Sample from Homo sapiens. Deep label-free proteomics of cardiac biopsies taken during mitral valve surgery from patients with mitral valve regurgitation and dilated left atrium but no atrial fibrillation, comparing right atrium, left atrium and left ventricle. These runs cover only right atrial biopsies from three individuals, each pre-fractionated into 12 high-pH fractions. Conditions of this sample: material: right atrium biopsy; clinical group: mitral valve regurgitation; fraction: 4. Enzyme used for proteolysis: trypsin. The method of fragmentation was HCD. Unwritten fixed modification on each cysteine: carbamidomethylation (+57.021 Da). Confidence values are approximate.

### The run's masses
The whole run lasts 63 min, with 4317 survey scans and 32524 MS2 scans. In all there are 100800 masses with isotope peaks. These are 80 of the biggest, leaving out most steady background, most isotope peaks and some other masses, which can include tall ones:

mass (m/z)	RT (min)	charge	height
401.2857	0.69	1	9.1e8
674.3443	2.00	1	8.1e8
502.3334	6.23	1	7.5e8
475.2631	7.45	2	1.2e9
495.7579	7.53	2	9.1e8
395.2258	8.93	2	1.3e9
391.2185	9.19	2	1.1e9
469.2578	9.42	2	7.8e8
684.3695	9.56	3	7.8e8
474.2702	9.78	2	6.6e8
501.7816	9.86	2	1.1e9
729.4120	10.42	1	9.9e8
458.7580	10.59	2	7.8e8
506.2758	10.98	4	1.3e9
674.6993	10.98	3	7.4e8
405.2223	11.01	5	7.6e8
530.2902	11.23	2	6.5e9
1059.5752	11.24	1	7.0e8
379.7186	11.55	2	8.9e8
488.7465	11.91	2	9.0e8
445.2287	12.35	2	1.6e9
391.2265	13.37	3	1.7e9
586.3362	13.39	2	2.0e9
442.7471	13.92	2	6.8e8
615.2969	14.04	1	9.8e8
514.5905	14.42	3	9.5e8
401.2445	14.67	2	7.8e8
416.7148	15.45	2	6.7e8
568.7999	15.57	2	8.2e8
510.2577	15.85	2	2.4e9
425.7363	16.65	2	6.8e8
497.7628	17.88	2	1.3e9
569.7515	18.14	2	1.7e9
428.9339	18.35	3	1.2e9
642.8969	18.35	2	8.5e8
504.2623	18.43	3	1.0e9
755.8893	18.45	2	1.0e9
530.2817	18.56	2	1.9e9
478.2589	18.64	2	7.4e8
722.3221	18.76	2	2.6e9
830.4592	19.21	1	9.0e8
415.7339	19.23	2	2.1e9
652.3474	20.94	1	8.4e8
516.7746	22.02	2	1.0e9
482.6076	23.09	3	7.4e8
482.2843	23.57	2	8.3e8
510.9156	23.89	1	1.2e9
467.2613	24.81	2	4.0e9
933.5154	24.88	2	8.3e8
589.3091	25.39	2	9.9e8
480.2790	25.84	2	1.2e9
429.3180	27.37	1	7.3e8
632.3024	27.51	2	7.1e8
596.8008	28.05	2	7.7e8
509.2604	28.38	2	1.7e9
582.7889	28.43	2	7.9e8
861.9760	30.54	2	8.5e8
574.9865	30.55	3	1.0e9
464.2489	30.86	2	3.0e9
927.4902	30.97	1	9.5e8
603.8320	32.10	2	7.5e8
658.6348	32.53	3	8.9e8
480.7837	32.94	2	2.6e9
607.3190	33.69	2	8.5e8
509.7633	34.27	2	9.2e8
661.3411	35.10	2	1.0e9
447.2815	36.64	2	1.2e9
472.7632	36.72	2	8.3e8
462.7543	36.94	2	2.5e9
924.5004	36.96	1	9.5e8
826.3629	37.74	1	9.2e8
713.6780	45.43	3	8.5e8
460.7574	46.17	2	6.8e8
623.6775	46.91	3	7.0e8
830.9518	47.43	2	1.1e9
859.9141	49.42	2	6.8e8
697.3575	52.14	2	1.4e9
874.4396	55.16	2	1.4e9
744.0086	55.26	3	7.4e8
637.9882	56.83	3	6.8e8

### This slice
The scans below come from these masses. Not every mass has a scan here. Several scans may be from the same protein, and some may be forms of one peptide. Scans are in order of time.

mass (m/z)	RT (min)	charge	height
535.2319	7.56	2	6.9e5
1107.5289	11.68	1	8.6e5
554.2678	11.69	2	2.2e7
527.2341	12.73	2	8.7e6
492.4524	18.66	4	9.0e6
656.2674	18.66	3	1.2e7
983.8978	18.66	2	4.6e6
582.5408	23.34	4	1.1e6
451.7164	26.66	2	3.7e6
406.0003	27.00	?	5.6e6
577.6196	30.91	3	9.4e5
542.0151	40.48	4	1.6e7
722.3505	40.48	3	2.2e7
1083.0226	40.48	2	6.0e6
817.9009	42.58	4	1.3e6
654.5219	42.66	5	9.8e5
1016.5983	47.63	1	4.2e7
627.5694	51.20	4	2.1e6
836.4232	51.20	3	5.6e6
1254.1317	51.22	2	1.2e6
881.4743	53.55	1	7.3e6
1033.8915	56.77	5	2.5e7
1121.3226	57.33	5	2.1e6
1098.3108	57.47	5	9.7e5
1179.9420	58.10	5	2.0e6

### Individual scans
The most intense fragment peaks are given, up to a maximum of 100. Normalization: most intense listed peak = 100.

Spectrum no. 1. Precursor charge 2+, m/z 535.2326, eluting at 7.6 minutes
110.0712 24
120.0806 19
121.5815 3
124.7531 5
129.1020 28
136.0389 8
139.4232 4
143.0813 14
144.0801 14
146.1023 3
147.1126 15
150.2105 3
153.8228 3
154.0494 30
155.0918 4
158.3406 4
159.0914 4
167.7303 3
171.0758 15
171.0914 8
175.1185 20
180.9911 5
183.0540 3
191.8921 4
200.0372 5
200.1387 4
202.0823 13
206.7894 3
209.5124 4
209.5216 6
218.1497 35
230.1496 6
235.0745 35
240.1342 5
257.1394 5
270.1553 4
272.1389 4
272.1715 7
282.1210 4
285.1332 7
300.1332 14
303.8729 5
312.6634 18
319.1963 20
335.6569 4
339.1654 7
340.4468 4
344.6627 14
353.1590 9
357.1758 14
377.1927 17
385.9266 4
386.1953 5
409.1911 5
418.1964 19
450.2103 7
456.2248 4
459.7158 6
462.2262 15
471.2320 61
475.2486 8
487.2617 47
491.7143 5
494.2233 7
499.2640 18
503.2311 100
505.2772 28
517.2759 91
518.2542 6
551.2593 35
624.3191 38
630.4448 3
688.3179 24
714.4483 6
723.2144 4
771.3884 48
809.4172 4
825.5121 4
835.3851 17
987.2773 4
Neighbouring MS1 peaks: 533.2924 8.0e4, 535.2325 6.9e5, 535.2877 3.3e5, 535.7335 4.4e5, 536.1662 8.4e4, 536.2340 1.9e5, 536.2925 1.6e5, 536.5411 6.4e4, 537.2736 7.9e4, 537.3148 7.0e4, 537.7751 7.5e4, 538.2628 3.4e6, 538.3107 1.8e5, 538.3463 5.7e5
Peak annotations:
| m/z | ion |
|---|---|
| 110.0712 | immonium H |
| 120.0806 | immonium F |
| 171.0758 | b2-CH4SO |
| 175.1185 | y1 |
| 235.0745 | b2 |
| 312.6634 | y5-CH4SO(2+) |
| 335.6569 | y5-H2O(2+) |
| 344.6627 | y5(2+) |
| 386.1953 | y6-CH4SO(2+) |
| 409.1911 | y6-H2O(2+) |
| 418.1964 | y6(2+) |
| 450.2103 | y3 |
| 459.7158 | y7-CH4SO(2+) |
| 487.2617 | y4-CH4SO |
| 491.7143 | y7(2+) |
| 503.2311 | precursor-CH4SO(2+) |
| 551.2593 | y4 |
| 624.3191 | y5-CH4SO |
| 688.3179 | y5 |
| 771.3884 | y6-CH4SO |
| 835.3851 | y6 |
Shortlist:
#1 SM[+15.9949]FHTQM[+15.9949]R	near certain, 99%
From: Histone-lysine N-methyltransferase SMYD1 (SMYD1, Q8NB12)

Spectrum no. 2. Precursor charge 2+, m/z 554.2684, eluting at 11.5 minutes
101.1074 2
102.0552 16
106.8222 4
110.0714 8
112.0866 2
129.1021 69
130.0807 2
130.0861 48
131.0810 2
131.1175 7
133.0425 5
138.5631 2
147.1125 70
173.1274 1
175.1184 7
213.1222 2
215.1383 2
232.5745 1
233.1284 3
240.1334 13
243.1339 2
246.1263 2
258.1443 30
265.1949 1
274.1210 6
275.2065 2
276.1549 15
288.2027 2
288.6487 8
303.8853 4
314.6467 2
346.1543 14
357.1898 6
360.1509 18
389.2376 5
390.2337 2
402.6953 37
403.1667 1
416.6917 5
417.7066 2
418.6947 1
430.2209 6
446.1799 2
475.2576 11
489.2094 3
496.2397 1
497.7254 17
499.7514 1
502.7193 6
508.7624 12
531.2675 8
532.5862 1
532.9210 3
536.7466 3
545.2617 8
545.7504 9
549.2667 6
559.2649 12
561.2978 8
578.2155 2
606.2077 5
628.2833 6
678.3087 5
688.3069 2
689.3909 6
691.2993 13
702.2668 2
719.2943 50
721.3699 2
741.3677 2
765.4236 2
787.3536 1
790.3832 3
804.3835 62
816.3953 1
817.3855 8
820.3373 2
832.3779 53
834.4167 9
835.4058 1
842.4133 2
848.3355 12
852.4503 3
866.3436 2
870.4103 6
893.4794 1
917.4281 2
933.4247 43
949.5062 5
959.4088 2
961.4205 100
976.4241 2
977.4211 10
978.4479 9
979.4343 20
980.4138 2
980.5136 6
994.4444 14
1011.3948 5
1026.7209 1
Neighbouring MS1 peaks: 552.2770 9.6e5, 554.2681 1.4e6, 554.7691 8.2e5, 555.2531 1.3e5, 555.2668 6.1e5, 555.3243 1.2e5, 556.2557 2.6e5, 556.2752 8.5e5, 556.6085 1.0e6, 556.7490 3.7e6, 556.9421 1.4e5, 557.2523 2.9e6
Peak annotations:
| m/z | ion |
|---|---|
| 101.1074 | immonium K |
| 102.0552 | immonium E |
| 112.0866 | immonium R-NH3 |
| 129.1021 | y1-H2O |
| 130.0861 | y1-NH3 |
| 133.0425 | immonium C(cam) |
| 147.1125 | y1 |
| 215.1383 | internal LE-CO |
| 243.1339 | internal LE |
| 246.1263 | a2 |
| 258.1443 | y2-H2O |
| 274.1210 | b2 |
| 276.1549 | y2 |
| 360.1509 | b5(2+) |
| 389.2376 | y3 |
| 403.1667 | internal ECL |
| 416.6917 | b6(2+) |
| 417.7066 | y6(2+) |
| 430.2209 | b3 |
| 446.1799 | internal CRE |
| 489.2094 | y7-NH3(2+) |
| 497.7254 | y7(2+) |
| 531.2675 | a4 |
| 545.2617 | precursor-H2O(2+) |
| 545.7504 | precursor-NH3(2+) |
| 549.2667 | y4 |
| 559.2649 | b4 |
| 606.2077 | internal CREC |
| 678.3087 | y5 |
| 691.2993 | a5 |
| 702.2668 | b5-NH3 |
| 719.2943 | b5 |
| 804.3835 | a6 |
| 816.3953 | y6-H2O |
| 817.3855 | y6-NH3 |
| 832.3779 | b6 |
| 834.4167 | y6 |
| 933.4247 | a7 |
| 961.4205 | b7 |
| 976.4241 | y7-H2O |
| 977.4211 | y7-NH3 |
| 994.4444 | y7 |
Shortlist:
#1 LCRECLEK	near certain, 99%
From: Histone-lysine N-methyltransferase SMYD1 (SMYD1, Q8NB12)

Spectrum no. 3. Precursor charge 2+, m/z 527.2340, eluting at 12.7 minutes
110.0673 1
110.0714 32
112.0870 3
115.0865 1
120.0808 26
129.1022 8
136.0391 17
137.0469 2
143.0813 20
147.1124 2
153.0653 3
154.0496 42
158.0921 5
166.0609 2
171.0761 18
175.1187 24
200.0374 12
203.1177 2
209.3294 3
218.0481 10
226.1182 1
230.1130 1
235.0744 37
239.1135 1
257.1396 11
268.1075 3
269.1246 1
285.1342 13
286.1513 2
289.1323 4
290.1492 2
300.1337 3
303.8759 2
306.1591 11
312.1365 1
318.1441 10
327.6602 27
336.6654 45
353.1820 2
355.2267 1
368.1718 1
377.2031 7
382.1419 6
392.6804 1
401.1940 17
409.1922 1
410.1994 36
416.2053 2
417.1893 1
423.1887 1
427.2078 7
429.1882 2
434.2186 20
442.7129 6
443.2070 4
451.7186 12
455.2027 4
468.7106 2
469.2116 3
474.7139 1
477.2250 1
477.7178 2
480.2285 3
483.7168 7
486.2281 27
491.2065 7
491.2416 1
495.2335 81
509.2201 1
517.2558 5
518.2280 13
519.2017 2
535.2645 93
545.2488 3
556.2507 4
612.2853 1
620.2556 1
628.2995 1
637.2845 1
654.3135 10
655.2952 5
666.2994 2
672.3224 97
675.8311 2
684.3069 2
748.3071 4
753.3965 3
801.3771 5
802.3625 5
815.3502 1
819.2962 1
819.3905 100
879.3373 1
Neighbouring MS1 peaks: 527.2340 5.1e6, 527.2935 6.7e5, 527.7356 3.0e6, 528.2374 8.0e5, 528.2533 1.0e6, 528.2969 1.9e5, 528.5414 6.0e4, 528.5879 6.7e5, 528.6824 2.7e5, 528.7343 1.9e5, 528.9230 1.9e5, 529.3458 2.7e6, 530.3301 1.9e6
Compared with scan 1, the neutral mass is about 16.00 Da lighter. Recurring here: scan 1's b2 and y1. Moved by the same mass, divided by the ion's charge: that scan's y3 to 434.2186, y4 to 535.2645, y5 to 672.3224, y5(2+) to 336.6654, y6 to 819.3905.
Peak annotations:
| m/z | ion |
|---|---|
| 110.0714 | immonium H |
| 112.0870 | immonium R-NH3 |
| 120.0808 | immonium F |
| 158.0921 | y1-NH3 |
| 171.0761 | b2-CH4SO |
| 175.1187 | y1 |
| 230.1130 | internal TQ |
| 235.0744 | b2 |
| 239.1135 | internal HT |
| 257.1396 | internal FH-CO |
| 285.1342 | internal FH |
| 289.1323 | y2-NH3 |
| 306.1591 | y2 |
| 318.1441 | b3-CH4SO |
| 327.6602 | y5-H2O(2+) |
| 336.6654 | y5(2+) |
| 382.1419 | b3 |
| 401.1940 | y6-H2O(2+) |
| 410.1994 | y6(2+) |
| 416.2053 | y3-H2O |
| 417.1893 | y3-NH3 |
| 434.2186 | y3 |
| 451.7186 | y7-CH4SO(2+) |
| 455.2027 | b4-CH4SO |
| 474.7139 | y7-H2O(2+) |
| 483.7168 | y7(2+) |
| 491.2065 | a4 |
| 495.2335 | precursor-CH4SO(2+) |
| 517.2558 | y4-H2O |
| 518.2280 | precursor-H2O(2+) |
| 519.2017 | b4 |
| 535.2645 | y4 |
| 556.2507 | b5-CH4SO |
| 654.3135 | y5-H2O |
| 655.2952 | y5-NH3 |
| 672.3224 | y5 |
| 684.3069 | b6-CH4SO |
| 748.3071 | b6 |
| 801.3771 | y6-H2O |
| 802.3625 | y6-NH3 |
| 815.3502 | b7-CH4SO |
| 819.3905 | y6 |
Shortlist:
#1 SM[+15.9949]FHTQMR	near certain, 99%
From: Histone-lysine N-methyltransferase SMYD1 (SMYD1, Q8NB12)

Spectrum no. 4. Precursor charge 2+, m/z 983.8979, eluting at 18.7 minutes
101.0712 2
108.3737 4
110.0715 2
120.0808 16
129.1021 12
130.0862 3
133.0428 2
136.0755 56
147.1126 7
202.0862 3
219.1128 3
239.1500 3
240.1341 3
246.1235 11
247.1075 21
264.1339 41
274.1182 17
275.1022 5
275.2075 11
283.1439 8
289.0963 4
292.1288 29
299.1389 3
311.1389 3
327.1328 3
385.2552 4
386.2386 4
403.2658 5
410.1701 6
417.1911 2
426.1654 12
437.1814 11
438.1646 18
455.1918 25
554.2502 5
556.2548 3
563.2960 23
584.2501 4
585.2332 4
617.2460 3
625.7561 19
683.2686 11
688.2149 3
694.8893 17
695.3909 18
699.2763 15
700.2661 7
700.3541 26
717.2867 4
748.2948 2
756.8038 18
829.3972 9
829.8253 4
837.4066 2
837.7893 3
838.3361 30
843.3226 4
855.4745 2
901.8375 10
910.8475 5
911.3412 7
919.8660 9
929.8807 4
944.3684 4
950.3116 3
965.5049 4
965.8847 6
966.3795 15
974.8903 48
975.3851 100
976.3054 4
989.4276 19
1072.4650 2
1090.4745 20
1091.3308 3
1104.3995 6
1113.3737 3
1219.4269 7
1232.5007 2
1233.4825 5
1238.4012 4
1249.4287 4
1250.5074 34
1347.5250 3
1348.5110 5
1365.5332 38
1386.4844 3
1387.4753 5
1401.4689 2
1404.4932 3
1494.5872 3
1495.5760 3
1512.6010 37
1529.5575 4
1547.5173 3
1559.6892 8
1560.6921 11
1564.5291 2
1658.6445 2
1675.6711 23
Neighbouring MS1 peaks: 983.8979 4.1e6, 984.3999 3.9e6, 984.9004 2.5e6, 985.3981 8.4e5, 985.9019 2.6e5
Peak annotations:
| m/z | ion |
|---|---|
| 101.0712 | a1 |
| 110.0715 | immonium H |
| 120.0808 | immonium F |
| 129.1021 | y1-H2O |
| 130.0862 | y1-NH3 |
| 133.0428 | immonium C(cam) |
| 136.0755 | immonium Y |
| 147.1126 | y1 |
| 264.1339 | a2 |
| 274.1182 | b2-H2O |
| 275.1022 | b2-NH3 |
| 275.2075 | y2 |
| 283.1439 | internal YF-CO |
| 289.0963 | internal CQ |
| 292.1288 | b2 |
| 299.1389 | internal YY-CO |
| 311.1389 | internal YF |
| 327.1328 | internal YY |
| 385.2552 | y3-H2O |
| 386.2386 | y3-NH3 |
| 403.2658 | y3 |
| 417.1911 | internal CQK |
| 426.1654 | internal YFD |
| 437.1814 | b3-H2O |
| 438.1646 | b3-NH3 |
| 455.1918 | b3 |
| 554.2502 | internal HCQK |
| 563.2960 | y4 |
| 584.2501 | b4-H2O |
| 585.2332 | b4-NH3 |
| 617.2460 | y9-NH3(2+) |
| 625.7561 | y9(2+) |
| 683.2686 | y10(2+) |
| 699.2763 | b5-H2O |
| 700.2661 | b5-NH3 |
| 700.3541 | y5 |
| 717.2867 | b5 |
| 748.2948 | y11-NH3(2+) |
| 756.8038 | y11(2+) |
| 829.3972 | y6 |
| 829.8253 | y12-NH3(2+) |
| 837.7893 | b12-H2O(2+) |
| 838.3361 | y12(2+) |
| 901.8375 | b13-H2O(2+) |
| 910.8475 | b13(2+) |
| 911.3412 | b13(2+) iso1 |
| 919.8660 | y13(2+) |
| 974.8903 | precursor-H2O(2+) |
| 975.3851 | precursor-NH3(2+) |
| 989.4276 | y7 |
| 1072.4650 | y8-H2O |
| 1090.4745 | y8 |
| 1232.5007 | y9-H2O |
| 1233.4825 | y9-NH3 |
| 1249.4287 | b9-H2O |
| 1250.5074 | y9 |
| 1347.5250 | y10-H2O |
| 1348.5110 | y10-NH3 |
| 1365.5332 | y10 |
| 1386.4844 | b10-H2O |
| 1387.4753 | b10-NH3 |
| 1404.4932 | b10 |
| 1494.5872 | y11-H2O |
| 1495.5760 | y11-NH3 |
| 1512.6010 | y11 |
| 1564.5291 | b11 |
| 1658.6445 | y12-NH3 |
| 1675.6711 | y12 |
Shortlist:
#1 QYYFDCTCEHCQKK	near certain, 99%
From: Histone-lysine N-methyltransferase SMYD1 (SMYD1, Q8NB12)

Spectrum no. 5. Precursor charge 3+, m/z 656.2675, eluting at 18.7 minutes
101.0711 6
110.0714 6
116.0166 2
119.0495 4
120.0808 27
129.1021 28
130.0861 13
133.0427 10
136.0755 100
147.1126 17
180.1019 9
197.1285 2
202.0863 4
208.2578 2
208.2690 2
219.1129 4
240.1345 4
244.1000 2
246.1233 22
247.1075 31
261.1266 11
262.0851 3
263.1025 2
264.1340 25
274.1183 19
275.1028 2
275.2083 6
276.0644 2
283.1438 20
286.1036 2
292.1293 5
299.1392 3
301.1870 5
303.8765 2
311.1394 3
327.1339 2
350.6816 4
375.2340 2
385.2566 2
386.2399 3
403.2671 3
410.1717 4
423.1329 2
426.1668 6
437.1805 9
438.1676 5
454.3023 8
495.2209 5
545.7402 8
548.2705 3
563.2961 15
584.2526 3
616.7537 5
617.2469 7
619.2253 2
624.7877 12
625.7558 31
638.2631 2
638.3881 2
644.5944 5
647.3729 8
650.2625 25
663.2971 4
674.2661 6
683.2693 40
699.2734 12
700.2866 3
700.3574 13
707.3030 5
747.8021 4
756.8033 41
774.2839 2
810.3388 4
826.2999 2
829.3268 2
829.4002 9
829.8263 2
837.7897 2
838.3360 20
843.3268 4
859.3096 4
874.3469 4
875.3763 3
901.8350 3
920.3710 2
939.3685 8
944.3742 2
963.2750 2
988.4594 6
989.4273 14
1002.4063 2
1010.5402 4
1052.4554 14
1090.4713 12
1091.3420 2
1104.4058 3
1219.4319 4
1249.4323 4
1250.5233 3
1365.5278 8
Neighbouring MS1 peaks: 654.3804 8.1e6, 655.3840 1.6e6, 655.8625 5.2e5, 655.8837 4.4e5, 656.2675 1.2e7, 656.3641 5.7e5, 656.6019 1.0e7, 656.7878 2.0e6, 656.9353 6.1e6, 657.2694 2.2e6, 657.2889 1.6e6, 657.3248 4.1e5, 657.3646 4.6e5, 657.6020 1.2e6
Same neutral mass as scan 4, in a different charge state and at about the same time. Shared peaks include that scan's y6, y7, y8, y9(2+), y10, y10(2+), y11(2+) and y12(2+).
Peak annotations:
| m/z | ion |
|---|---|
| 101.0711 | a1 |
| 110.0714 | immonium H |
| 120.0808 | immonium F |
| 129.1021 | y1-H2O |
| 130.0861 | y1-NH3 |
| 133.0427 | immonium C(cam) |
| 136.0755 | immonium Y |
| 147.1126 | y1 |
| 262.0851 | internal CT |
| 263.1025 | internal FD |
| 264.1340 | a2 |
| 274.1183 | b2-H2O |
| 275.1028 | b2-NH3 |
| 275.2083 | y2 |
| 276.0644 | internal DC |
| 283.1438 | internal YF-CO |
| 292.1293 | b2 |
| 299.1392 | internal YY-CO |
| 311.1394 | internal YF |
| 327.1339 | internal YY |
| 350.6816 | y5(2+) |
| 385.2566 | y3-H2O |
| 386.2399 | y3-NH3 |
| 403.2671 | y3 |
| 423.1329 | internal FDC |
| 426.1668 | internal YFD |
| 437.1805 | b3-H2O |
| 438.1676 | b3-NH3 |
| 495.2209 | y7(2+) |
| 545.7402 | y8(2+) |
| 563.2961 | y4 |
| 584.2526 | b4-H2O |
| 616.7537 | y9-H2O(2+) |
| 617.2469 | y9-NH3(2+) |
| 625.7558 | y9(2+) |
| 650.2625 | precursor-H2O(3+) |
| 674.2661 | y10-H2O(2+) |
| 683.2693 | y10(2+) |
| 699.2734 | b5-H2O |
| 700.3574 | y5 |
| 747.8021 | y11-H2O(2+) |
| 756.8033 | y11(2+) |
| 829.3268 | y12-H2O(2+) |
| 829.4002 | y6 |
| 829.8263 | y12-NH3(2+) |
| 837.7897 | b12-H2O(2+) |
| 838.3360 | y12(2+) |
| 859.3096 | b6-H2O |
| 901.8350 | b13-H2O(2+) |
| 989.4273 | y7 |
| 1090.4713 | y8 |
| 1249.4323 | b9-H2O |
| 1365.5278 | y10 |
Shortlist:
#1 QYYFDCTCEHCQKK	near certain, 99%
From: Histone-lysine N-methyltransferase SMYD1 (SMYD1, Q8NB12)

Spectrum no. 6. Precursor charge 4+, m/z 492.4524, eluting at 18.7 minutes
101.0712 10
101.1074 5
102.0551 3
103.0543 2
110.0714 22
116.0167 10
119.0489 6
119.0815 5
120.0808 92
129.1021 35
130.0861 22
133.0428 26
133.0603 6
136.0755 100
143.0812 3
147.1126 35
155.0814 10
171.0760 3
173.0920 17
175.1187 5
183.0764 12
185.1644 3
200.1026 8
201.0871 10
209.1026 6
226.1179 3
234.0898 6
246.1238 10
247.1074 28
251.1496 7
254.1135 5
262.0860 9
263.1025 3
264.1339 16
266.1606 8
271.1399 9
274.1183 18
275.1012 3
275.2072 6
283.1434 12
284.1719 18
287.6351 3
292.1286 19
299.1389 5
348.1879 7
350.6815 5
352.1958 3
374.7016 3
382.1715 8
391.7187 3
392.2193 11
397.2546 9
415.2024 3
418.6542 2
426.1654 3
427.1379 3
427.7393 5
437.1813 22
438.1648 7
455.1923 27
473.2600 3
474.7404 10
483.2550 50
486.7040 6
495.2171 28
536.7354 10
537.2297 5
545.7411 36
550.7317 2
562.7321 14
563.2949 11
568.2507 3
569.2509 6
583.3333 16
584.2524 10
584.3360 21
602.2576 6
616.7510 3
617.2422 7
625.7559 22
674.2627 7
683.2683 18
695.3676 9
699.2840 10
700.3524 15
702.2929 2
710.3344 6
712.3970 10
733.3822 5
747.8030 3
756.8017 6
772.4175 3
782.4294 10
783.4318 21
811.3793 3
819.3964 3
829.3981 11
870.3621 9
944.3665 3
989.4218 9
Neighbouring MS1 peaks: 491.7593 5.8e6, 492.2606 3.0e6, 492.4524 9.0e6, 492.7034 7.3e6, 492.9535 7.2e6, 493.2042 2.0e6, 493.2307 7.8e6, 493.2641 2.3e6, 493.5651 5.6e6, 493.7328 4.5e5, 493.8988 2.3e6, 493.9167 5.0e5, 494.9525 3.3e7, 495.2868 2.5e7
The same neutral mass as scan 5, at another charge and at about the same time. The peaks in common include that scan's y5(2+), y6, y7, y7(2+), y8(2+), y9(2+), y10(2+) and y11(2+).
Peak annotations:
| m/z | ion |
|---|---|
| 101.0712 | a1 |
| 101.1074 | immonium K |
| 102.0551 | immonium E |
| 110.0714 | immonium H |
| 120.0808 | immonium F |
| 129.1021 | y1-H2O |
| 130.0861 | y1-NH3 |
| 133.0428 | immonium C(cam) |
| 136.0755 | immonium Y |
| 147.1126 | y1 |
| 234.0898 | internal CT-CO |
| 262.0860 | internal CT |
| 263.1025 | internal FD |
| 264.1339 | a2 |
| 274.1183 | b2-H2O |
| 275.1012 | b2-NH3 |
| 275.2072 | y2 |
| 292.1286 | b2 |
| 350.6815 | y5(2+) |
| 415.2024 | y6(2+) |
| 426.1654 | internal YFD |
| 427.1379 | internal CEH |
| 437.1813 | b3-H2O |
| 438.1648 | b3-NH3 |
| 455.1923 | b3 |
| 486.7040 | y7-NH3(2+) |
| 495.2171 | y7(2+) |
| 536.7354 | y8-H2O(2+) |
| 537.2297 | y8-NH3(2+) |
| 545.7411 | y8(2+) |
| 563.2949 | y4 |
| 584.2524 | b4-H2O |
| 602.2576 | b4 |
| 616.7510 | y9-H2O(2+) |
| 617.2422 | y9-NH3(2+) |
| 625.7559 | y9(2+) |
| 674.2627 | y10-H2O(2+) |
| 683.2683 | y10(2+) |
| 699.2840 | b5-H2O |
| 700.3524 | y5 |
| 747.8030 | y11-H2O(2+) |
| 756.8017 | y11(2+) |
| 811.3793 | y6-H2O |
| 829.3981 | y6 |
| 989.4218 | y7 |
Shortlist:
#1 QYYFDCTCEHCQKK	near certain, 99%
From: Histone-lysine N-methyltransferase SMYD1 (SMYD1, Q8NB12)

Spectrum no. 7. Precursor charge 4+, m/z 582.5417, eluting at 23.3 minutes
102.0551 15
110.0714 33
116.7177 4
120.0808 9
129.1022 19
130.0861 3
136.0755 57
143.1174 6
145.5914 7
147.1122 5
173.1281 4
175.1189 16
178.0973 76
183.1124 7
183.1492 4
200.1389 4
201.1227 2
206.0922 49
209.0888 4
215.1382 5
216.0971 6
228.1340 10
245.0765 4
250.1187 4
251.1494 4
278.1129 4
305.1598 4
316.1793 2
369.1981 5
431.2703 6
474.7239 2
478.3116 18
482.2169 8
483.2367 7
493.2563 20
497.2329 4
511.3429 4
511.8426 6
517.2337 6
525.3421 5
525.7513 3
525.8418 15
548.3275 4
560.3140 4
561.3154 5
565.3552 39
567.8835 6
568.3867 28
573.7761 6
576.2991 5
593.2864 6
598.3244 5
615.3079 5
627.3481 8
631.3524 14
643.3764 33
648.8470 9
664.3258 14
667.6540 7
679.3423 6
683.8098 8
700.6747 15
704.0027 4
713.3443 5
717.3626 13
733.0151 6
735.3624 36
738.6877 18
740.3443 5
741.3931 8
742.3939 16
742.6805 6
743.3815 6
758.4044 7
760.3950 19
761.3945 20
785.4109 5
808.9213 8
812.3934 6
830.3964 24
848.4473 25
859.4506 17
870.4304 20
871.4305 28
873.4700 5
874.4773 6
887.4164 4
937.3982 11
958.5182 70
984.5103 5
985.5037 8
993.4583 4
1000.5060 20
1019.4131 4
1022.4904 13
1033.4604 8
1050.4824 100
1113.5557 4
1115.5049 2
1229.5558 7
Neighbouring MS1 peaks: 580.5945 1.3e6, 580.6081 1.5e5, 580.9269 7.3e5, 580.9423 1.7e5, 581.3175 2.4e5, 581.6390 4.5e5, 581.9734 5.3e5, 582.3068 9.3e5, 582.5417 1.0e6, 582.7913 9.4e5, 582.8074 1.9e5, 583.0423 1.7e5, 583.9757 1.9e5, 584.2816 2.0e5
Peak annotations:
| m/z | ion |
|---|---|
| 110.0714 | immonium H |
| 175.1189 | y1 |
| 200.1389 | a2 |
| 228.1340 | b2 |
| 369.1981 | y3 |
| 493.2563 | y9(2+) |
| 593.2864 | y5 |
| 598.3244 | y11(2+) |
| 648.8470 | y12(2+) |
| 664.3258 | y6 |
| 667.6540 | y18(3+) |
| 700.6747 | y19(3+) |
| 735.3624 | y7 |
| 738.6877 | y20(3+) |
| 848.4473 | y8 |
| 870.4304 | y16(2+) |
| 985.5037 | y9 |
| 1229.5558 | b11 |
Shortlist:
#1 INVM[+15.9949]NRGDDTPLHLAASHGHR	near certain, 99%
From: Scaffold protein ILK (ILK, Q13418)

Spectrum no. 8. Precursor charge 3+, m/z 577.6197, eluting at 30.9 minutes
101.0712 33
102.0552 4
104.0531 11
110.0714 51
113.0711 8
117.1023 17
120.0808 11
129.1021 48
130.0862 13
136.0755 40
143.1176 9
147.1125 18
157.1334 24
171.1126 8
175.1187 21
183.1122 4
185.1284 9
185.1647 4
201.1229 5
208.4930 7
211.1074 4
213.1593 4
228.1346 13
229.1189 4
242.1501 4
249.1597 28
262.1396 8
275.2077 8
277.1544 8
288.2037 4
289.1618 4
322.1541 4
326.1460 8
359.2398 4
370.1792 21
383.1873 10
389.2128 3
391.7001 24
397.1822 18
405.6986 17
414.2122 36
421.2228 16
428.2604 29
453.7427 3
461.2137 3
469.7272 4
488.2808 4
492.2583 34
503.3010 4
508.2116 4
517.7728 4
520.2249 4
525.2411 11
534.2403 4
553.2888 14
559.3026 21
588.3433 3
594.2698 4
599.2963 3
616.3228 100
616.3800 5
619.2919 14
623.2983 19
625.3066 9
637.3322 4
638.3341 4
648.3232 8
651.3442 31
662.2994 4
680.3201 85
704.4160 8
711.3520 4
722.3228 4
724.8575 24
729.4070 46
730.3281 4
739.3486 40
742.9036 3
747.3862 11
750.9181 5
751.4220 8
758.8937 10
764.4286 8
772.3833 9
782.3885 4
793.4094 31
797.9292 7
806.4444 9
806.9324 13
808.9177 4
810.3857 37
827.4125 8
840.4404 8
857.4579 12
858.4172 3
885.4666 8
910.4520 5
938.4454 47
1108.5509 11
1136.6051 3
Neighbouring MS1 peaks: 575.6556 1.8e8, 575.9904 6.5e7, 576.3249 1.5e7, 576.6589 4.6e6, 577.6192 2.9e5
Peak annotations:
| m/z | ion |
|---|---|
| 101.0712 | immonium Q |
| 104.0531 | immonium M |
| 110.0714 | immonium H |
| 136.0755 | immonium Y |
| 143.1176 | internal LG-CO |
| 171.1126 | internal LG |
| 175.1187 | y1 |
| 242.1501 | internal QL |
| 249.1597 | a2 |
| 277.1544 | b2 |
| 322.1541 | y2 |
| 326.1460 | internal PNN |
| 370.1792 | b6(2+) |
| 397.1822 | b7-NH3(2+) |
| 405.6986 | b7(2+) |
| 414.2122 | b3 |
| 421.2228 | y3 |
| 428.2604 | y4-CH4SO |
| 461.2137 | b8-NH3(2+) |
| 469.7272 | b8(2+) |
| 492.2583 | y4 |
| 525.2411 | internal PNNAQ |
| 559.3026 | y5-CH4SO |
| 616.3228 | y6-CH4SO |
| 623.2983 | y5 |
| 625.3066 | b5 |
| 680.3201 | y6 |
| 711.3520 | a6 |
| 722.3228 | b6-NH3 |
| 729.4070 | y7-CH4SO |
| 739.3486 | b6 |
| 782.3885 | a7 |
| 793.4094 | y7 |
| 810.3857 | b7 |
| 910.4520 | a8 |
| 938.4454 | b8 |
| 1108.5509 | b10 |
Shortlist:
#1 LYHPNNAQLGMAVM[+15.9949]R	near certain, 99%
From: Histone-lysine N-methyltransferase SMYD1 (SMYD1, Q8NB12)

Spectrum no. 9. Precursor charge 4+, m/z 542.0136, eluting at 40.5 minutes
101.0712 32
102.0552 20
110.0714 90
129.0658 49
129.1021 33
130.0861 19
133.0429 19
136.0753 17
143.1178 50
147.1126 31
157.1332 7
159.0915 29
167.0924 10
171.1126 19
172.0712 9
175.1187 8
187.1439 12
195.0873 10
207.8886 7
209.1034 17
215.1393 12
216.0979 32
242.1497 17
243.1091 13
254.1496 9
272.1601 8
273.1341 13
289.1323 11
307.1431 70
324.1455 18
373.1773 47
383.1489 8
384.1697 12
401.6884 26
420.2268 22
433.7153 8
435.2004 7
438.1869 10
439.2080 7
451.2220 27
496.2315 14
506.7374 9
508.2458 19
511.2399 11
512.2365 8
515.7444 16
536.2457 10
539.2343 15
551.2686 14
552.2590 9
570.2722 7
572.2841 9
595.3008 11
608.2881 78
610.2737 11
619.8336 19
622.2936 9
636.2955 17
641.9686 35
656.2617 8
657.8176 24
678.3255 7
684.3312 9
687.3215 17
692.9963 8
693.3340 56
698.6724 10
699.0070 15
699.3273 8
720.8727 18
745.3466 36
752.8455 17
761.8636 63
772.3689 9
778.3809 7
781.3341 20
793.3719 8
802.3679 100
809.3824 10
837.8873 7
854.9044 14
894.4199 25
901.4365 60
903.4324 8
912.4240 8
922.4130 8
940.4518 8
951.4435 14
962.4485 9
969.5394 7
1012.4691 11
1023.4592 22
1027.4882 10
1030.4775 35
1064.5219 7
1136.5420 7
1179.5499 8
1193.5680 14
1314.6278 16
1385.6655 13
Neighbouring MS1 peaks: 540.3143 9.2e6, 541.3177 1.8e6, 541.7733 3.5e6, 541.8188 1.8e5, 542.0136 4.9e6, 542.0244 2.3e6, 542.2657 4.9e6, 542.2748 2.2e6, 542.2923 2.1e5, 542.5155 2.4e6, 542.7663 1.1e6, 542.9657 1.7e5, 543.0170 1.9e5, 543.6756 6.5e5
Peak annotations:
| m/z | ion |
|---|---|
| 101.0712 | a2 |
| 102.0552 | immonium E |
| 110.0714 | immonium H |
| 129.0658 | b2 |
| 129.1021 | y1-H2O |
| 130.0861 | y1-NH3 |
| 133.0429 | immonium C(cam) |
| 143.1178 | internal GL-CO |
| 147.1126 | y1 |
| 159.0915 | immonium W |
| 167.0924 | internal GH-CO |
| 171.1126 | internal GL |
| 172.0712 | internal GN |
| 187.1439 | internal LT-CO |
| 195.0873 | internal GH |
| 209.1034 | internal HA |
| 215.1393 | internal LT |
| 216.0979 | internal TN |
| 242.1497 | b3 |
| 243.1091 | internal AGN |
| 254.1496 | internal GLT-H2O |
| 272.1601 | internal GLT |
| 289.1323 | y2-H2O |
| 307.1431 | y2 |
| 324.1455 | internal WH |
| 373.1773 | y6(2+) |
| 383.1489 | internal GHGM |
| 401.6884 | y7(2+) |
| 420.2268 | y3 |
| 438.1869 | internal NWH |
| 439.2080 | internal HGMI |
| 451.2220 | y8(2+) |
| 506.7374 | y9-H2O(2+) |
| 508.2458 | y14(3+) |
| 515.7444 | y9(2+) |
| 539.2343 | internal TNWH |
| 551.2686 | y4 |
| 570.2722 | y15(3+) |
| 572.2841 | y10(2+) |
| 608.2881 | y5 |
| 641.9686 | y17(3+) |
| 657.8176 | y12(2+) |
| 684.3312 | y13-H2O(2+) |
| 693.3340 | y13(2+) |
| 698.6724 | y19(3+) |
| 699.0070 | y19(3+) iso1 |
| 745.3466 | y6 |
| 761.8636 | y14(2+) |
| 802.3679 | y7 |
| 854.9044 | y15(2+) |
| 901.4365 | y8 |
| 962.4485 | y17(2+) |
| 1012.4691 | y9-H2O |
| 1030.4775 | y9 |
| 1314.6278 | y12 |
| 1385.6655 | y13 |
Shortlist:
#1 AGLTNWHAGNIEVGHGMICK	near certain, 99%
From: Histone-lysine N-methyltransferase SMYD1 (SMYD1, Q8NB12)

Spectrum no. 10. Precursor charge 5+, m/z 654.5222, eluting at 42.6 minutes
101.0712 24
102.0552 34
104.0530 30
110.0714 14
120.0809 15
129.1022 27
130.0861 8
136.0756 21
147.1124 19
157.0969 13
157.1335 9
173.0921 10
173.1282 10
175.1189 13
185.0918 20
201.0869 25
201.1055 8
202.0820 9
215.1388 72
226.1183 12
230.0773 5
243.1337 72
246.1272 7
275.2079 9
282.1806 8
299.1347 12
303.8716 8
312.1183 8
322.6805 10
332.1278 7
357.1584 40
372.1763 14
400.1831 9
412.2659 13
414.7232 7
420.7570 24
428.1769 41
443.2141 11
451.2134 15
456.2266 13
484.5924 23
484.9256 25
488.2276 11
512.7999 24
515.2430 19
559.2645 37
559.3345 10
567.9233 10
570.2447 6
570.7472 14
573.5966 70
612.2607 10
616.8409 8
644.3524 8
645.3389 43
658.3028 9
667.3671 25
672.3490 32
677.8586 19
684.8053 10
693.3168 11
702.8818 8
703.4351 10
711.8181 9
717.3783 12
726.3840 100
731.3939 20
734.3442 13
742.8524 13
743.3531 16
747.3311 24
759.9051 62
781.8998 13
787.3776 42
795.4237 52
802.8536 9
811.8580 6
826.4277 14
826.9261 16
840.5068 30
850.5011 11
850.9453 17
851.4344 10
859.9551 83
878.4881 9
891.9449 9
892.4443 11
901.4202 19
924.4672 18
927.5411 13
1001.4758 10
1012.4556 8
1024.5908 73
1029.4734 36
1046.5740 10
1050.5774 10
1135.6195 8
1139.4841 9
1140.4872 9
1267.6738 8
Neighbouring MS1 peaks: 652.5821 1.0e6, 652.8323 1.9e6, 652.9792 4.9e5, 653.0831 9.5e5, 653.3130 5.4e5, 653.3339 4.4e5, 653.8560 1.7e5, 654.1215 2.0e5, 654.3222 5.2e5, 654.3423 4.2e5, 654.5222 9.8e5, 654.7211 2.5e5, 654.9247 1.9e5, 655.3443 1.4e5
Peak annotations:
| m/z | ion |
|---|---|
| 101.0712 | immonium Q |
| 102.0552 | immonium E |
| 104.0530 | immonium M |
| 110.0714 | immonium H |
| 120.0809 | immonium F |
| 129.1022 | y1-H2O |
| 130.0861 | y1-NH3 |
| 147.1124 | y1 |
| 275.2079 | y2 |
| 282.1806 | internal PAL |
| 299.1347 | internal PSN |
| 332.1278 | internal MAE |
| 357.1584 | internal QPM |
| 412.2659 | y3 |
| 420.7570 | y7(2+) |
| 428.1769 | internal EPSN |
| 451.2134 | b8(2+) |
| 456.2266 | internal PMQV |
| 484.5924 | y13(3+) |
| 484.9256 | y13(3+) iso1 |
| 488.2276 | b4 |
| 512.7999 | y9(2+) |
| 515.2430 | b9(2+) |
| 559.2645 | b5 |
| 559.3345 | y4 |
| 612.2607 | internal PSNEPS |
| 644.3524 | a6 |
| 658.3028 | internal PMQVMA |
| 672.3490 | b6 |
| 677.8586 | y12(2+) |
| 684.8053 | b12-NH3(2+) |
| 693.3168 | b12(2+) |
| 717.3783 | y13-H2O(2+) |
| 726.3840 | y13(2+) |
| 734.3442 | b13-NH3(2+) |
| 742.8524 | b13(2+) |
| 743.3531 | b13(2+) iso1 |
| 781.8998 | y14-H2O(2+) |
| 787.3776 | b7 |
| 826.4277 | y15(2+) |
| 826.9261 | y15(2+) iso1 |
| 840.5068 | y7 |
| 891.9449 | y16(2+) |
| 892.4443 | y16(2+) iso1 |
| 901.4202 | b8 |
| 927.5411 | y8 |
| 1001.4758 | a9 |
| 1012.4556 | b9-NH3 |
| 1024.5908 | y9 |
| 1029.4734 | b9 |
| 1135.6195 | y10-H2O |
| 1267.6738 | y11 |
Shortlist:
#1 MREAALN[+0.9840]NQPMQVMAEPSNEPSPALFHKK with an M+2 precursor	very likely, 90%
From: Histone-lysine N-methyltransferase SMYD1 (SMYD1, Q8NB12)

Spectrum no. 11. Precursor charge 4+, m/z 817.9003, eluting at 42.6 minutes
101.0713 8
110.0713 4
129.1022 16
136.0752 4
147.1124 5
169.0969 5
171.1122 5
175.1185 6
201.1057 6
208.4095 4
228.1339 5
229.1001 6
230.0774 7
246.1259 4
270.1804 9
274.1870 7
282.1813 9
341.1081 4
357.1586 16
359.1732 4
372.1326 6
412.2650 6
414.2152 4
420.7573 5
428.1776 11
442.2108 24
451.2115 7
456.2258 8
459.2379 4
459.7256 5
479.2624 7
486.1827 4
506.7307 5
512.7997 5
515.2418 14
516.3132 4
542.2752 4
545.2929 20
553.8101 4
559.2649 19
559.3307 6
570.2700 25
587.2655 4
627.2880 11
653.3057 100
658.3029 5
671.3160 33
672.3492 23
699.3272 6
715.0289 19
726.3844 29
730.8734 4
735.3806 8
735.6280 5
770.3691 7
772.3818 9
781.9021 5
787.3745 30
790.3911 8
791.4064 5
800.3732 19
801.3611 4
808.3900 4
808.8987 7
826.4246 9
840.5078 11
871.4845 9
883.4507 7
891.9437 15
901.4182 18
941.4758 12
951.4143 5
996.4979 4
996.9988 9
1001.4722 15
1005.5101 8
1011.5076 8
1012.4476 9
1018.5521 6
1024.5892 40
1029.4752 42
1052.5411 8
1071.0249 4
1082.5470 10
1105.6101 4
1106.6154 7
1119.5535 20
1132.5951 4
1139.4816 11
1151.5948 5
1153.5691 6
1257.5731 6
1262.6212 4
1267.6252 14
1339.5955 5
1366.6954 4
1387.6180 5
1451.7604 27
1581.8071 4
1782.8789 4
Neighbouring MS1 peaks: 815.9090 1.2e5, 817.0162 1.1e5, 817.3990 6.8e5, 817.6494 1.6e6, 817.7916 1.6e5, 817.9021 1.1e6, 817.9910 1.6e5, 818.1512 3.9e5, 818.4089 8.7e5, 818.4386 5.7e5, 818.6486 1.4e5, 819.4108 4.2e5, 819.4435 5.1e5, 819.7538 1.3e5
Peak annotations:
| m/z | ion |
|---|---|
| 101.0713 | immonium Q |
| 110.0713 | immonium H |
| 129.1022 | y1-H2O |
| 147.1124 | y1 |
| 169.0969 | internal PA |
| 201.1057 | internal PM-CO |
| 228.1339 | internal QV |
| 229.1001 | internal PM |
| 230.0774 | internal N[+0.9840]N |
| 282.1813 | internal PAL |
| 357.1586 | internal QPM |
| 359.1732 | internal MQV |
| 412.2650 | y3 |
| 420.7573 | y7(2+) |
| 428.1776 | internal EPSN |
| 442.2108 | b8-H2O(2+) |
| 451.2115 | b8(2+) |
| 456.2258 | internal PMQV |
| 506.7307 | b9-NH3(2+) |
| 512.7997 | y9(2+) |
| 515.2418 | b9(2+) |
| 559.2649 | b5 |
| 559.3307 | y4 |
| 587.2655 | internal PMQVM |
| 658.3029 | internal PMQVMA |
| 672.3492 | b6 |
| 726.3844 | y13(2+) |
| 781.9021 | y14-H2O(2+) |
| 787.3745 | b7 |
| 826.4246 | y15(2+) |
| 840.5078 | y7 |
| 891.9437 | y16(2+) |
| 901.4182 | b8 |
| 941.4758 | y17(2+) |
| 996.4979 | y18-H2O(2+) |
| 996.9988 | y18-NH3(2+) |
| 1005.5101 | y18(2+) |
| 1012.4476 | b9-NH3 |
| 1024.5892 | y9 |
| 1029.4752 | b9 |
| 1071.0249 | y19(2+) |
| 1119.5535 | y20(2+) |
| 1257.5731 | b11 |
| 1451.7604 | y13 |
| 1782.8789 | y16 |
Shortlist:
#1 MREAALN[+0.9840]NQPMQVMAEPSNEPSPALFHKK with an M+2 precursor	very likely, 90%
From: Histone-lysine N-methyltransferase SMYD1 (SMYD1, Q8NB12)

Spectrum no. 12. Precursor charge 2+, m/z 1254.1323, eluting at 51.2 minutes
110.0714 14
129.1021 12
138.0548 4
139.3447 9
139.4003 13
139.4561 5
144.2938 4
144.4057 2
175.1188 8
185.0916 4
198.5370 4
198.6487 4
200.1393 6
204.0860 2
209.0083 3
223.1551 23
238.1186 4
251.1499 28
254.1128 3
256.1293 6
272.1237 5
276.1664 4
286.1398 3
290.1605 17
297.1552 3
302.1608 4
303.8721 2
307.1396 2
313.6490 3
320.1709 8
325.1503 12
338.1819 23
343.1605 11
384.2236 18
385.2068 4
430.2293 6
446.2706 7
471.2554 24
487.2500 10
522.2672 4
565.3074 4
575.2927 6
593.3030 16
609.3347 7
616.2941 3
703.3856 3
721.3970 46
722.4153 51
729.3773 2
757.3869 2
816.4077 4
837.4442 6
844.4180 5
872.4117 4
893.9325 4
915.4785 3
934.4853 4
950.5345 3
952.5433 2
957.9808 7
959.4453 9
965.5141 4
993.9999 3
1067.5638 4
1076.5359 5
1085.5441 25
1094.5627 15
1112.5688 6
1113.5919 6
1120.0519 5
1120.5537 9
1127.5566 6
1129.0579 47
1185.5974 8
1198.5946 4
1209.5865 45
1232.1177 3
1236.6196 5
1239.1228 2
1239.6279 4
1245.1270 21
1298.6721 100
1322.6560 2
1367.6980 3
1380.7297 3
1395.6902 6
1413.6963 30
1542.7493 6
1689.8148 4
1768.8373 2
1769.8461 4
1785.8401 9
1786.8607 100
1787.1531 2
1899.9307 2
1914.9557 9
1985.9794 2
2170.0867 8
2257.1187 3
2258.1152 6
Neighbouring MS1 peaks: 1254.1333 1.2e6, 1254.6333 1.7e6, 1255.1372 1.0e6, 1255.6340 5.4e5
Peak annotations:
| m/z | ion |
|---|---|
| 110.0714 | immonium H |
| 175.1188 | y1 |
| 185.0916 | internal SP |
| 200.1393 | internal AK |
| 223.1551 | a2 |
| 238.1186 | internal PSA-H2O |
| 251.1499 | b2 |
| 254.1128 | internal SPS-H2O |
| 256.1293 | internal PSA |
| 272.1237 | internal SPS |
| 276.1664 | y2 |
| 320.1709 | b3-H2O |
| 338.1819 | b3 |
| 343.1605 | internal SPSA |
| 384.2236 | internal PSAK |
| 385.2068 | internal ISPS |
| 446.2706 | y4 |
| 522.2672 | b5 |
| 565.3074 | a6 |
| 575.2927 | b6-H2O |
| 593.3030 | b6 |
| 609.3347 | y5 |
| 703.3856 | b7-H2O |
| 721.3970 | b7 |
| 722.4153 | y6 |
| 837.4442 | y7 |
| 893.9325 | y15(2+) |
| 950.5345 | y8 |
| 957.9808 | y16(2+) |
| 965.5141 | b9 |
| 1085.5441 | y19(2+) |
| 1094.5627 | b10 |
| 1113.5919 | y9 |
| 1120.0519 | y20-H2O(2+) |
| 1120.5537 | y20-NH3(2+) |
| 1129.0579 | y20(2+) |
| 1185.5974 | y21(2+) |
| 1209.5865 | b11 |
| 1245.1270 | precursor-H2O(2+) |
| 1298.6721 | y11 |
| 1395.6902 | y12-H2O |
| 1413.6963 | y12 |
| 1542.7493 | y13 |
| 1689.8148 | y14 |
| 1769.8461 | y15-NH3 |
| 1785.8401 | b16 |
| 1786.8607 | y15 |
| 1914.9557 | y16 |
| 1985.9794 | y17 |
| 2170.0867 | y19 |
| 2257.1187 | y20 |
| 2258.1152 | y20 iso1 |
Shortlist:
#1 HISPSAKPFEN[+0.9840]GQYLDIYGITR	near certain, 99%
From: Neuronal growth regulator 1 (NEGR1, Q7Z3B1)

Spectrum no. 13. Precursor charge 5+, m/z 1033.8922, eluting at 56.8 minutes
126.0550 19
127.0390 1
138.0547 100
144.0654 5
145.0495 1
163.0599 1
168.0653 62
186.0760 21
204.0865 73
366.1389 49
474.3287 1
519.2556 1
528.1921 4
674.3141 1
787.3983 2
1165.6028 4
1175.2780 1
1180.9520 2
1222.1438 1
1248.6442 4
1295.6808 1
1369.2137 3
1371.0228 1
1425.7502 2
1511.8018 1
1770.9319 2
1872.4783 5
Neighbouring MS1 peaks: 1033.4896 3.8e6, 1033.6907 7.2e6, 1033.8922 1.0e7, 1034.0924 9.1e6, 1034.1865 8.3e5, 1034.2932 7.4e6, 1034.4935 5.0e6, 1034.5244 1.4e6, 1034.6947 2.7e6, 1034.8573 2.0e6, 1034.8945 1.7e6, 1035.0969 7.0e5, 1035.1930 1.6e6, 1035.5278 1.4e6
Peak annotations:
| m/z | ion |
|---|---|
| 138.0547 | HexNAc fragment |
| 144.0654 | HexNAc fragment |
| 168.0653 | HexNAc-2H2O |
| 186.0760 | HexNAc-H2O |
| 204.0865 | HexNAc |
| 366.1389 | HexHexNAc |
| 474.3287 | y4 |
| 519.2556 | b5 |
| 528.1921 | Hex2HexNAc |
| 674.3141 | b7-NH3 |
| 787.3983 | b8-NH3 |
| 1165.6028 | y20(2+) |
| 1180.9520 | Y0(3+) |
| 1222.1438 | y21(2+) |
| 1248.6442 | Y1(3+) |
| 1295.6808 | y22(2+) |
| 1369.2137 | y23(2+) |
| 1425.7502 | y12 |
| 1511.8018 | y26(2+) |
| 1770.9319 | Y0(2+) |
| 1872.4783 | Y1(2+) |
Shortlist:
#1 YLGN[+1622.5816]ATAIFFLPDEGKLQHLENELTHDIITK with an M+2 precursor	very likely, 90%
From: Alpha-1-antitrypsin (SERPINA1, P01009)

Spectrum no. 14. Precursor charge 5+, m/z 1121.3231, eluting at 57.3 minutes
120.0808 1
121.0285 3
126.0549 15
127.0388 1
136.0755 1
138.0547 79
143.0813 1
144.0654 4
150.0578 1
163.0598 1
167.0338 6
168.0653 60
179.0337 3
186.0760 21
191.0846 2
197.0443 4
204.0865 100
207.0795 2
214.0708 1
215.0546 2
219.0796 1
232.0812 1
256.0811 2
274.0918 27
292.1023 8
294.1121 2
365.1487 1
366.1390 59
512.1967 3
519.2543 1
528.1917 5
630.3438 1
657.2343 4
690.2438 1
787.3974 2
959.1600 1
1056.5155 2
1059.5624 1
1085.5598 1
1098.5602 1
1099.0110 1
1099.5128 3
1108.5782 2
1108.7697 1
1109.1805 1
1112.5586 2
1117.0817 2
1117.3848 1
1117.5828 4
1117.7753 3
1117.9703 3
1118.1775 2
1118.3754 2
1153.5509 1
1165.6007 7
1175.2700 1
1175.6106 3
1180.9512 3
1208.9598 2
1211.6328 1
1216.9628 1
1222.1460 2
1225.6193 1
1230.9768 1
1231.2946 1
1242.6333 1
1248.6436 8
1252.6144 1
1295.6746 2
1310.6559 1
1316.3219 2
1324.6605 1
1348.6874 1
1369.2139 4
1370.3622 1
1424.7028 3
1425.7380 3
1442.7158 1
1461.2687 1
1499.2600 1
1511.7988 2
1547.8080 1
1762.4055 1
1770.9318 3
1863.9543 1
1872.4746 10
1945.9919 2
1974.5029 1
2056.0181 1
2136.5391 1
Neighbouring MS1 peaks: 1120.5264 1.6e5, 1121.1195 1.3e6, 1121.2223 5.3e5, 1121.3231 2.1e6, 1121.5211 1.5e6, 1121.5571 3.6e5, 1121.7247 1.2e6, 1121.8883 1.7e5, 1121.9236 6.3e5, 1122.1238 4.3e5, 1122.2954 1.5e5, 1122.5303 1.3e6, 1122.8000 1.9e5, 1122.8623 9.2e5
Peak annotations:
| m/z | ion |
|---|---|
| 120.0808 | immonium F |
| 136.0755 | immonium Y |
| 138.0547 | HexNAc fragment |
| 144.0654 | HexNAc fragment |
| 168.0653 | HexNAc-2H2O |
| 186.0760 | HexNAc-H2O |
| 204.0865 | HexNAc |
| 274.0918 | NeuAc-H2O |
| 292.1023 | NeuAc |
| 366.1390 | HexHexNAc |
| 512.1967 | HexHexNAcFuc |
| 519.2543 | b5 |
| 528.1917 | Hex2HexNAc |
| 657.2343 | HexHexNAcNeuAc |
| 787.3974 | b8-NH3 |
| 1059.5624 | y18(2+) |
| 1098.5602 | b10 |
| 1117.0817 | y19(2+) |
| 1117.5828 | y19(2+) iso1 |
| 1165.6007 | y20(2+) |
| 1180.9512 | Y0(3+) |
| 1211.6328 | b11 |
| 1222.1460 | y21(2+) |
| 1248.6436 | Y1(3+) |
| 1295.6746 | y22(2+) |
| 1316.3219 | Y2(3+) |
| 1348.6874 | b24-H2O(2+) |
| 1369.2139 | y23(2+) |
| 1370.3622 | Y3(3+) |
| 1425.7380 | y12 |
| 1461.2687 | y25(2+) |
| 1511.7988 | y26(2+) |
| 1770.9318 | Y0(2+) |
| 1872.4746 | Y1(2+) |
Shortlist:
#1 YLGN[+2059.7349]ATAIFFLPDEGKLQHLENELTHDIITK with an M+2 precursor	very likely, 90%
From: Alpha-1-antitrypsin (SERPINA1, P01009)

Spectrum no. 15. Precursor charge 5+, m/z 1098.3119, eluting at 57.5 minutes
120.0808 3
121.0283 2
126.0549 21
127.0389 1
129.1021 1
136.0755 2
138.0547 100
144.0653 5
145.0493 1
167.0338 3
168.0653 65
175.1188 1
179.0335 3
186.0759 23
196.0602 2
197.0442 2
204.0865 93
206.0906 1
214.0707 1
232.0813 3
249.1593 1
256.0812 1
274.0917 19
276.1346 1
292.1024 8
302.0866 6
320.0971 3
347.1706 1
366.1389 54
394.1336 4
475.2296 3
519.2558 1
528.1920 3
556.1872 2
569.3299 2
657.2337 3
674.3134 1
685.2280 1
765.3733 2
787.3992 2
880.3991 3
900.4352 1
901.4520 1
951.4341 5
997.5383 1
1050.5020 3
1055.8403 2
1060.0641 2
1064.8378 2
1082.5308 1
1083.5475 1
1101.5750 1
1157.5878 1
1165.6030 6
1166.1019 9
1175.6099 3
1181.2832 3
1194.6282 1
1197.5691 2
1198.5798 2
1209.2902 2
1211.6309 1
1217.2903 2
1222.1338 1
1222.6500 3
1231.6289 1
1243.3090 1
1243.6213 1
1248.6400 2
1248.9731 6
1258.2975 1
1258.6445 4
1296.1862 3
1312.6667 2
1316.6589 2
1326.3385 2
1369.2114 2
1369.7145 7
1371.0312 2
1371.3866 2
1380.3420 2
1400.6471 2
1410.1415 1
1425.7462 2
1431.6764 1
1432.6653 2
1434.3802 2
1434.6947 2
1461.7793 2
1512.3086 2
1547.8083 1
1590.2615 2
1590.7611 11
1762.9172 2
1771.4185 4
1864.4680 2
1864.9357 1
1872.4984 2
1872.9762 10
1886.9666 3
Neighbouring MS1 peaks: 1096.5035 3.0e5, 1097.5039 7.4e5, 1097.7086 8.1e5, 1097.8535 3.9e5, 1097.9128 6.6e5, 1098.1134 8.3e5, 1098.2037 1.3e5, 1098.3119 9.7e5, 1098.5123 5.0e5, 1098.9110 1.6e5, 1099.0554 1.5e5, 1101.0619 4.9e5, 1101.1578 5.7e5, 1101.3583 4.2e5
Peak annotations: none
Shortlist: unassigned

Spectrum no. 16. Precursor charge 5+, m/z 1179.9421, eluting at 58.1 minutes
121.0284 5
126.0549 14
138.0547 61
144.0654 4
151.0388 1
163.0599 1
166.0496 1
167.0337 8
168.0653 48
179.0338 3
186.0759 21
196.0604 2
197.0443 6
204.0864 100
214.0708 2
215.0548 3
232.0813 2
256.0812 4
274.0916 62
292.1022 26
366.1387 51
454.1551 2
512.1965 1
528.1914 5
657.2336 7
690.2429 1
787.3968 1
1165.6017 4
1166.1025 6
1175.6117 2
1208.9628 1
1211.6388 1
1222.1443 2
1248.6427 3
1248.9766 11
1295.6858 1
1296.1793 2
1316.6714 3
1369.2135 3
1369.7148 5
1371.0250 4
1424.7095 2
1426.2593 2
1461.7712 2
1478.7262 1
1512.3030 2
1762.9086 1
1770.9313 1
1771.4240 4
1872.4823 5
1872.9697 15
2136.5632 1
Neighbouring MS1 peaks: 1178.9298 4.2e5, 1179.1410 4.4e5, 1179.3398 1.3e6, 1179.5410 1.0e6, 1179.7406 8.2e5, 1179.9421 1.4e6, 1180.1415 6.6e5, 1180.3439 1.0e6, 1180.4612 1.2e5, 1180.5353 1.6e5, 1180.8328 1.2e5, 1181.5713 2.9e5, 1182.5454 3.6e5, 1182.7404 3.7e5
Peak annotations: none
Shortlist: no confident match

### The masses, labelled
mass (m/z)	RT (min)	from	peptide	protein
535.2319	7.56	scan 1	SM[+15.9949]FHTQM[+15.9949]R	SMYD1
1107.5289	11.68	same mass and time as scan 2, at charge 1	LCRECLEK	SMYD1
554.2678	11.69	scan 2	LCRECLEK	SMYD1
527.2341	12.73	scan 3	SM[+15.9949]FHTQMR	SMYD1
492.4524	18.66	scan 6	QYYFDCTCEHCQKK	SMYD1
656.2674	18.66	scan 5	QYYFDCTCEHCQKK	SMYD1
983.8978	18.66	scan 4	QYYFDCTCEHCQKK	SMYD1
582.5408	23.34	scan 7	INVM[+15.9949]NRGDDTPLHLAASHGHR	ILK
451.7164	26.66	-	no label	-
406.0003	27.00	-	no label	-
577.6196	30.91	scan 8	LYHPNNAQLGMAVM[+15.9949]R	SMYD1
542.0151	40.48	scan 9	AGLTNWHAGNIEVGHGMICK	SMYD1
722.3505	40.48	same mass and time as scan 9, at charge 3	AGLTNWHAGNIEVGHGMICK	SMYD1
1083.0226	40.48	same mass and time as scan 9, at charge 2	AGLTNWHAGNIEVGHGMICK	SMYD1
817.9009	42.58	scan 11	MREAALN[+0.9840]NQPMQVMAEPSNEPSPALFHKK with an M+2 precursor	SMYD1
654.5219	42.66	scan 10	MREAALN[+0.9840]NQPMQVMAEPSNEPSPALFHKK with an M+2 precursor	SMYD1
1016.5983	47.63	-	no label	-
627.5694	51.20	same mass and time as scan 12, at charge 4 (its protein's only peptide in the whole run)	HISPSAKPFEN[+0.9840]GQYLDIYGITR	NEGR1 (rests on one peptide)
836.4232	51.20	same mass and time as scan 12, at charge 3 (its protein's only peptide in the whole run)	HISPSAKPFEN[+0.9840]GQYLDIYGITR	NEGR1 (rests on one peptide)
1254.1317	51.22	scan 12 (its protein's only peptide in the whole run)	HISPSAKPFEN[+0.9840]GQYLDIYGITR	NEGR1 (rests on one peptide)
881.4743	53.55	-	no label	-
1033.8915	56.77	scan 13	YLGN[+1622.5816]ATAIFFLPDEGKLQHLENELTHDIITK with an M+2 precursor	SERPINA1
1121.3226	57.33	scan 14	YLGN[+2059.7349]ATAIFFLPDEGKLQHLENELTHDIITK with an M+2 precursor	SERPINA1
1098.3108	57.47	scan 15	no label	-
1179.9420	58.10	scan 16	no label	-

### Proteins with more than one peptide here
- Scans 1, 2, 3, 4, 5, 6, 8, 9, 10 and 11: 6 peptides of Histone-lysine N-methyltransferase SMYD1 (SMYD1, Q8NB12). These scans cover residues 226-233, 269-282, 331-338, 384-418 and 461-489 of its 490 residues.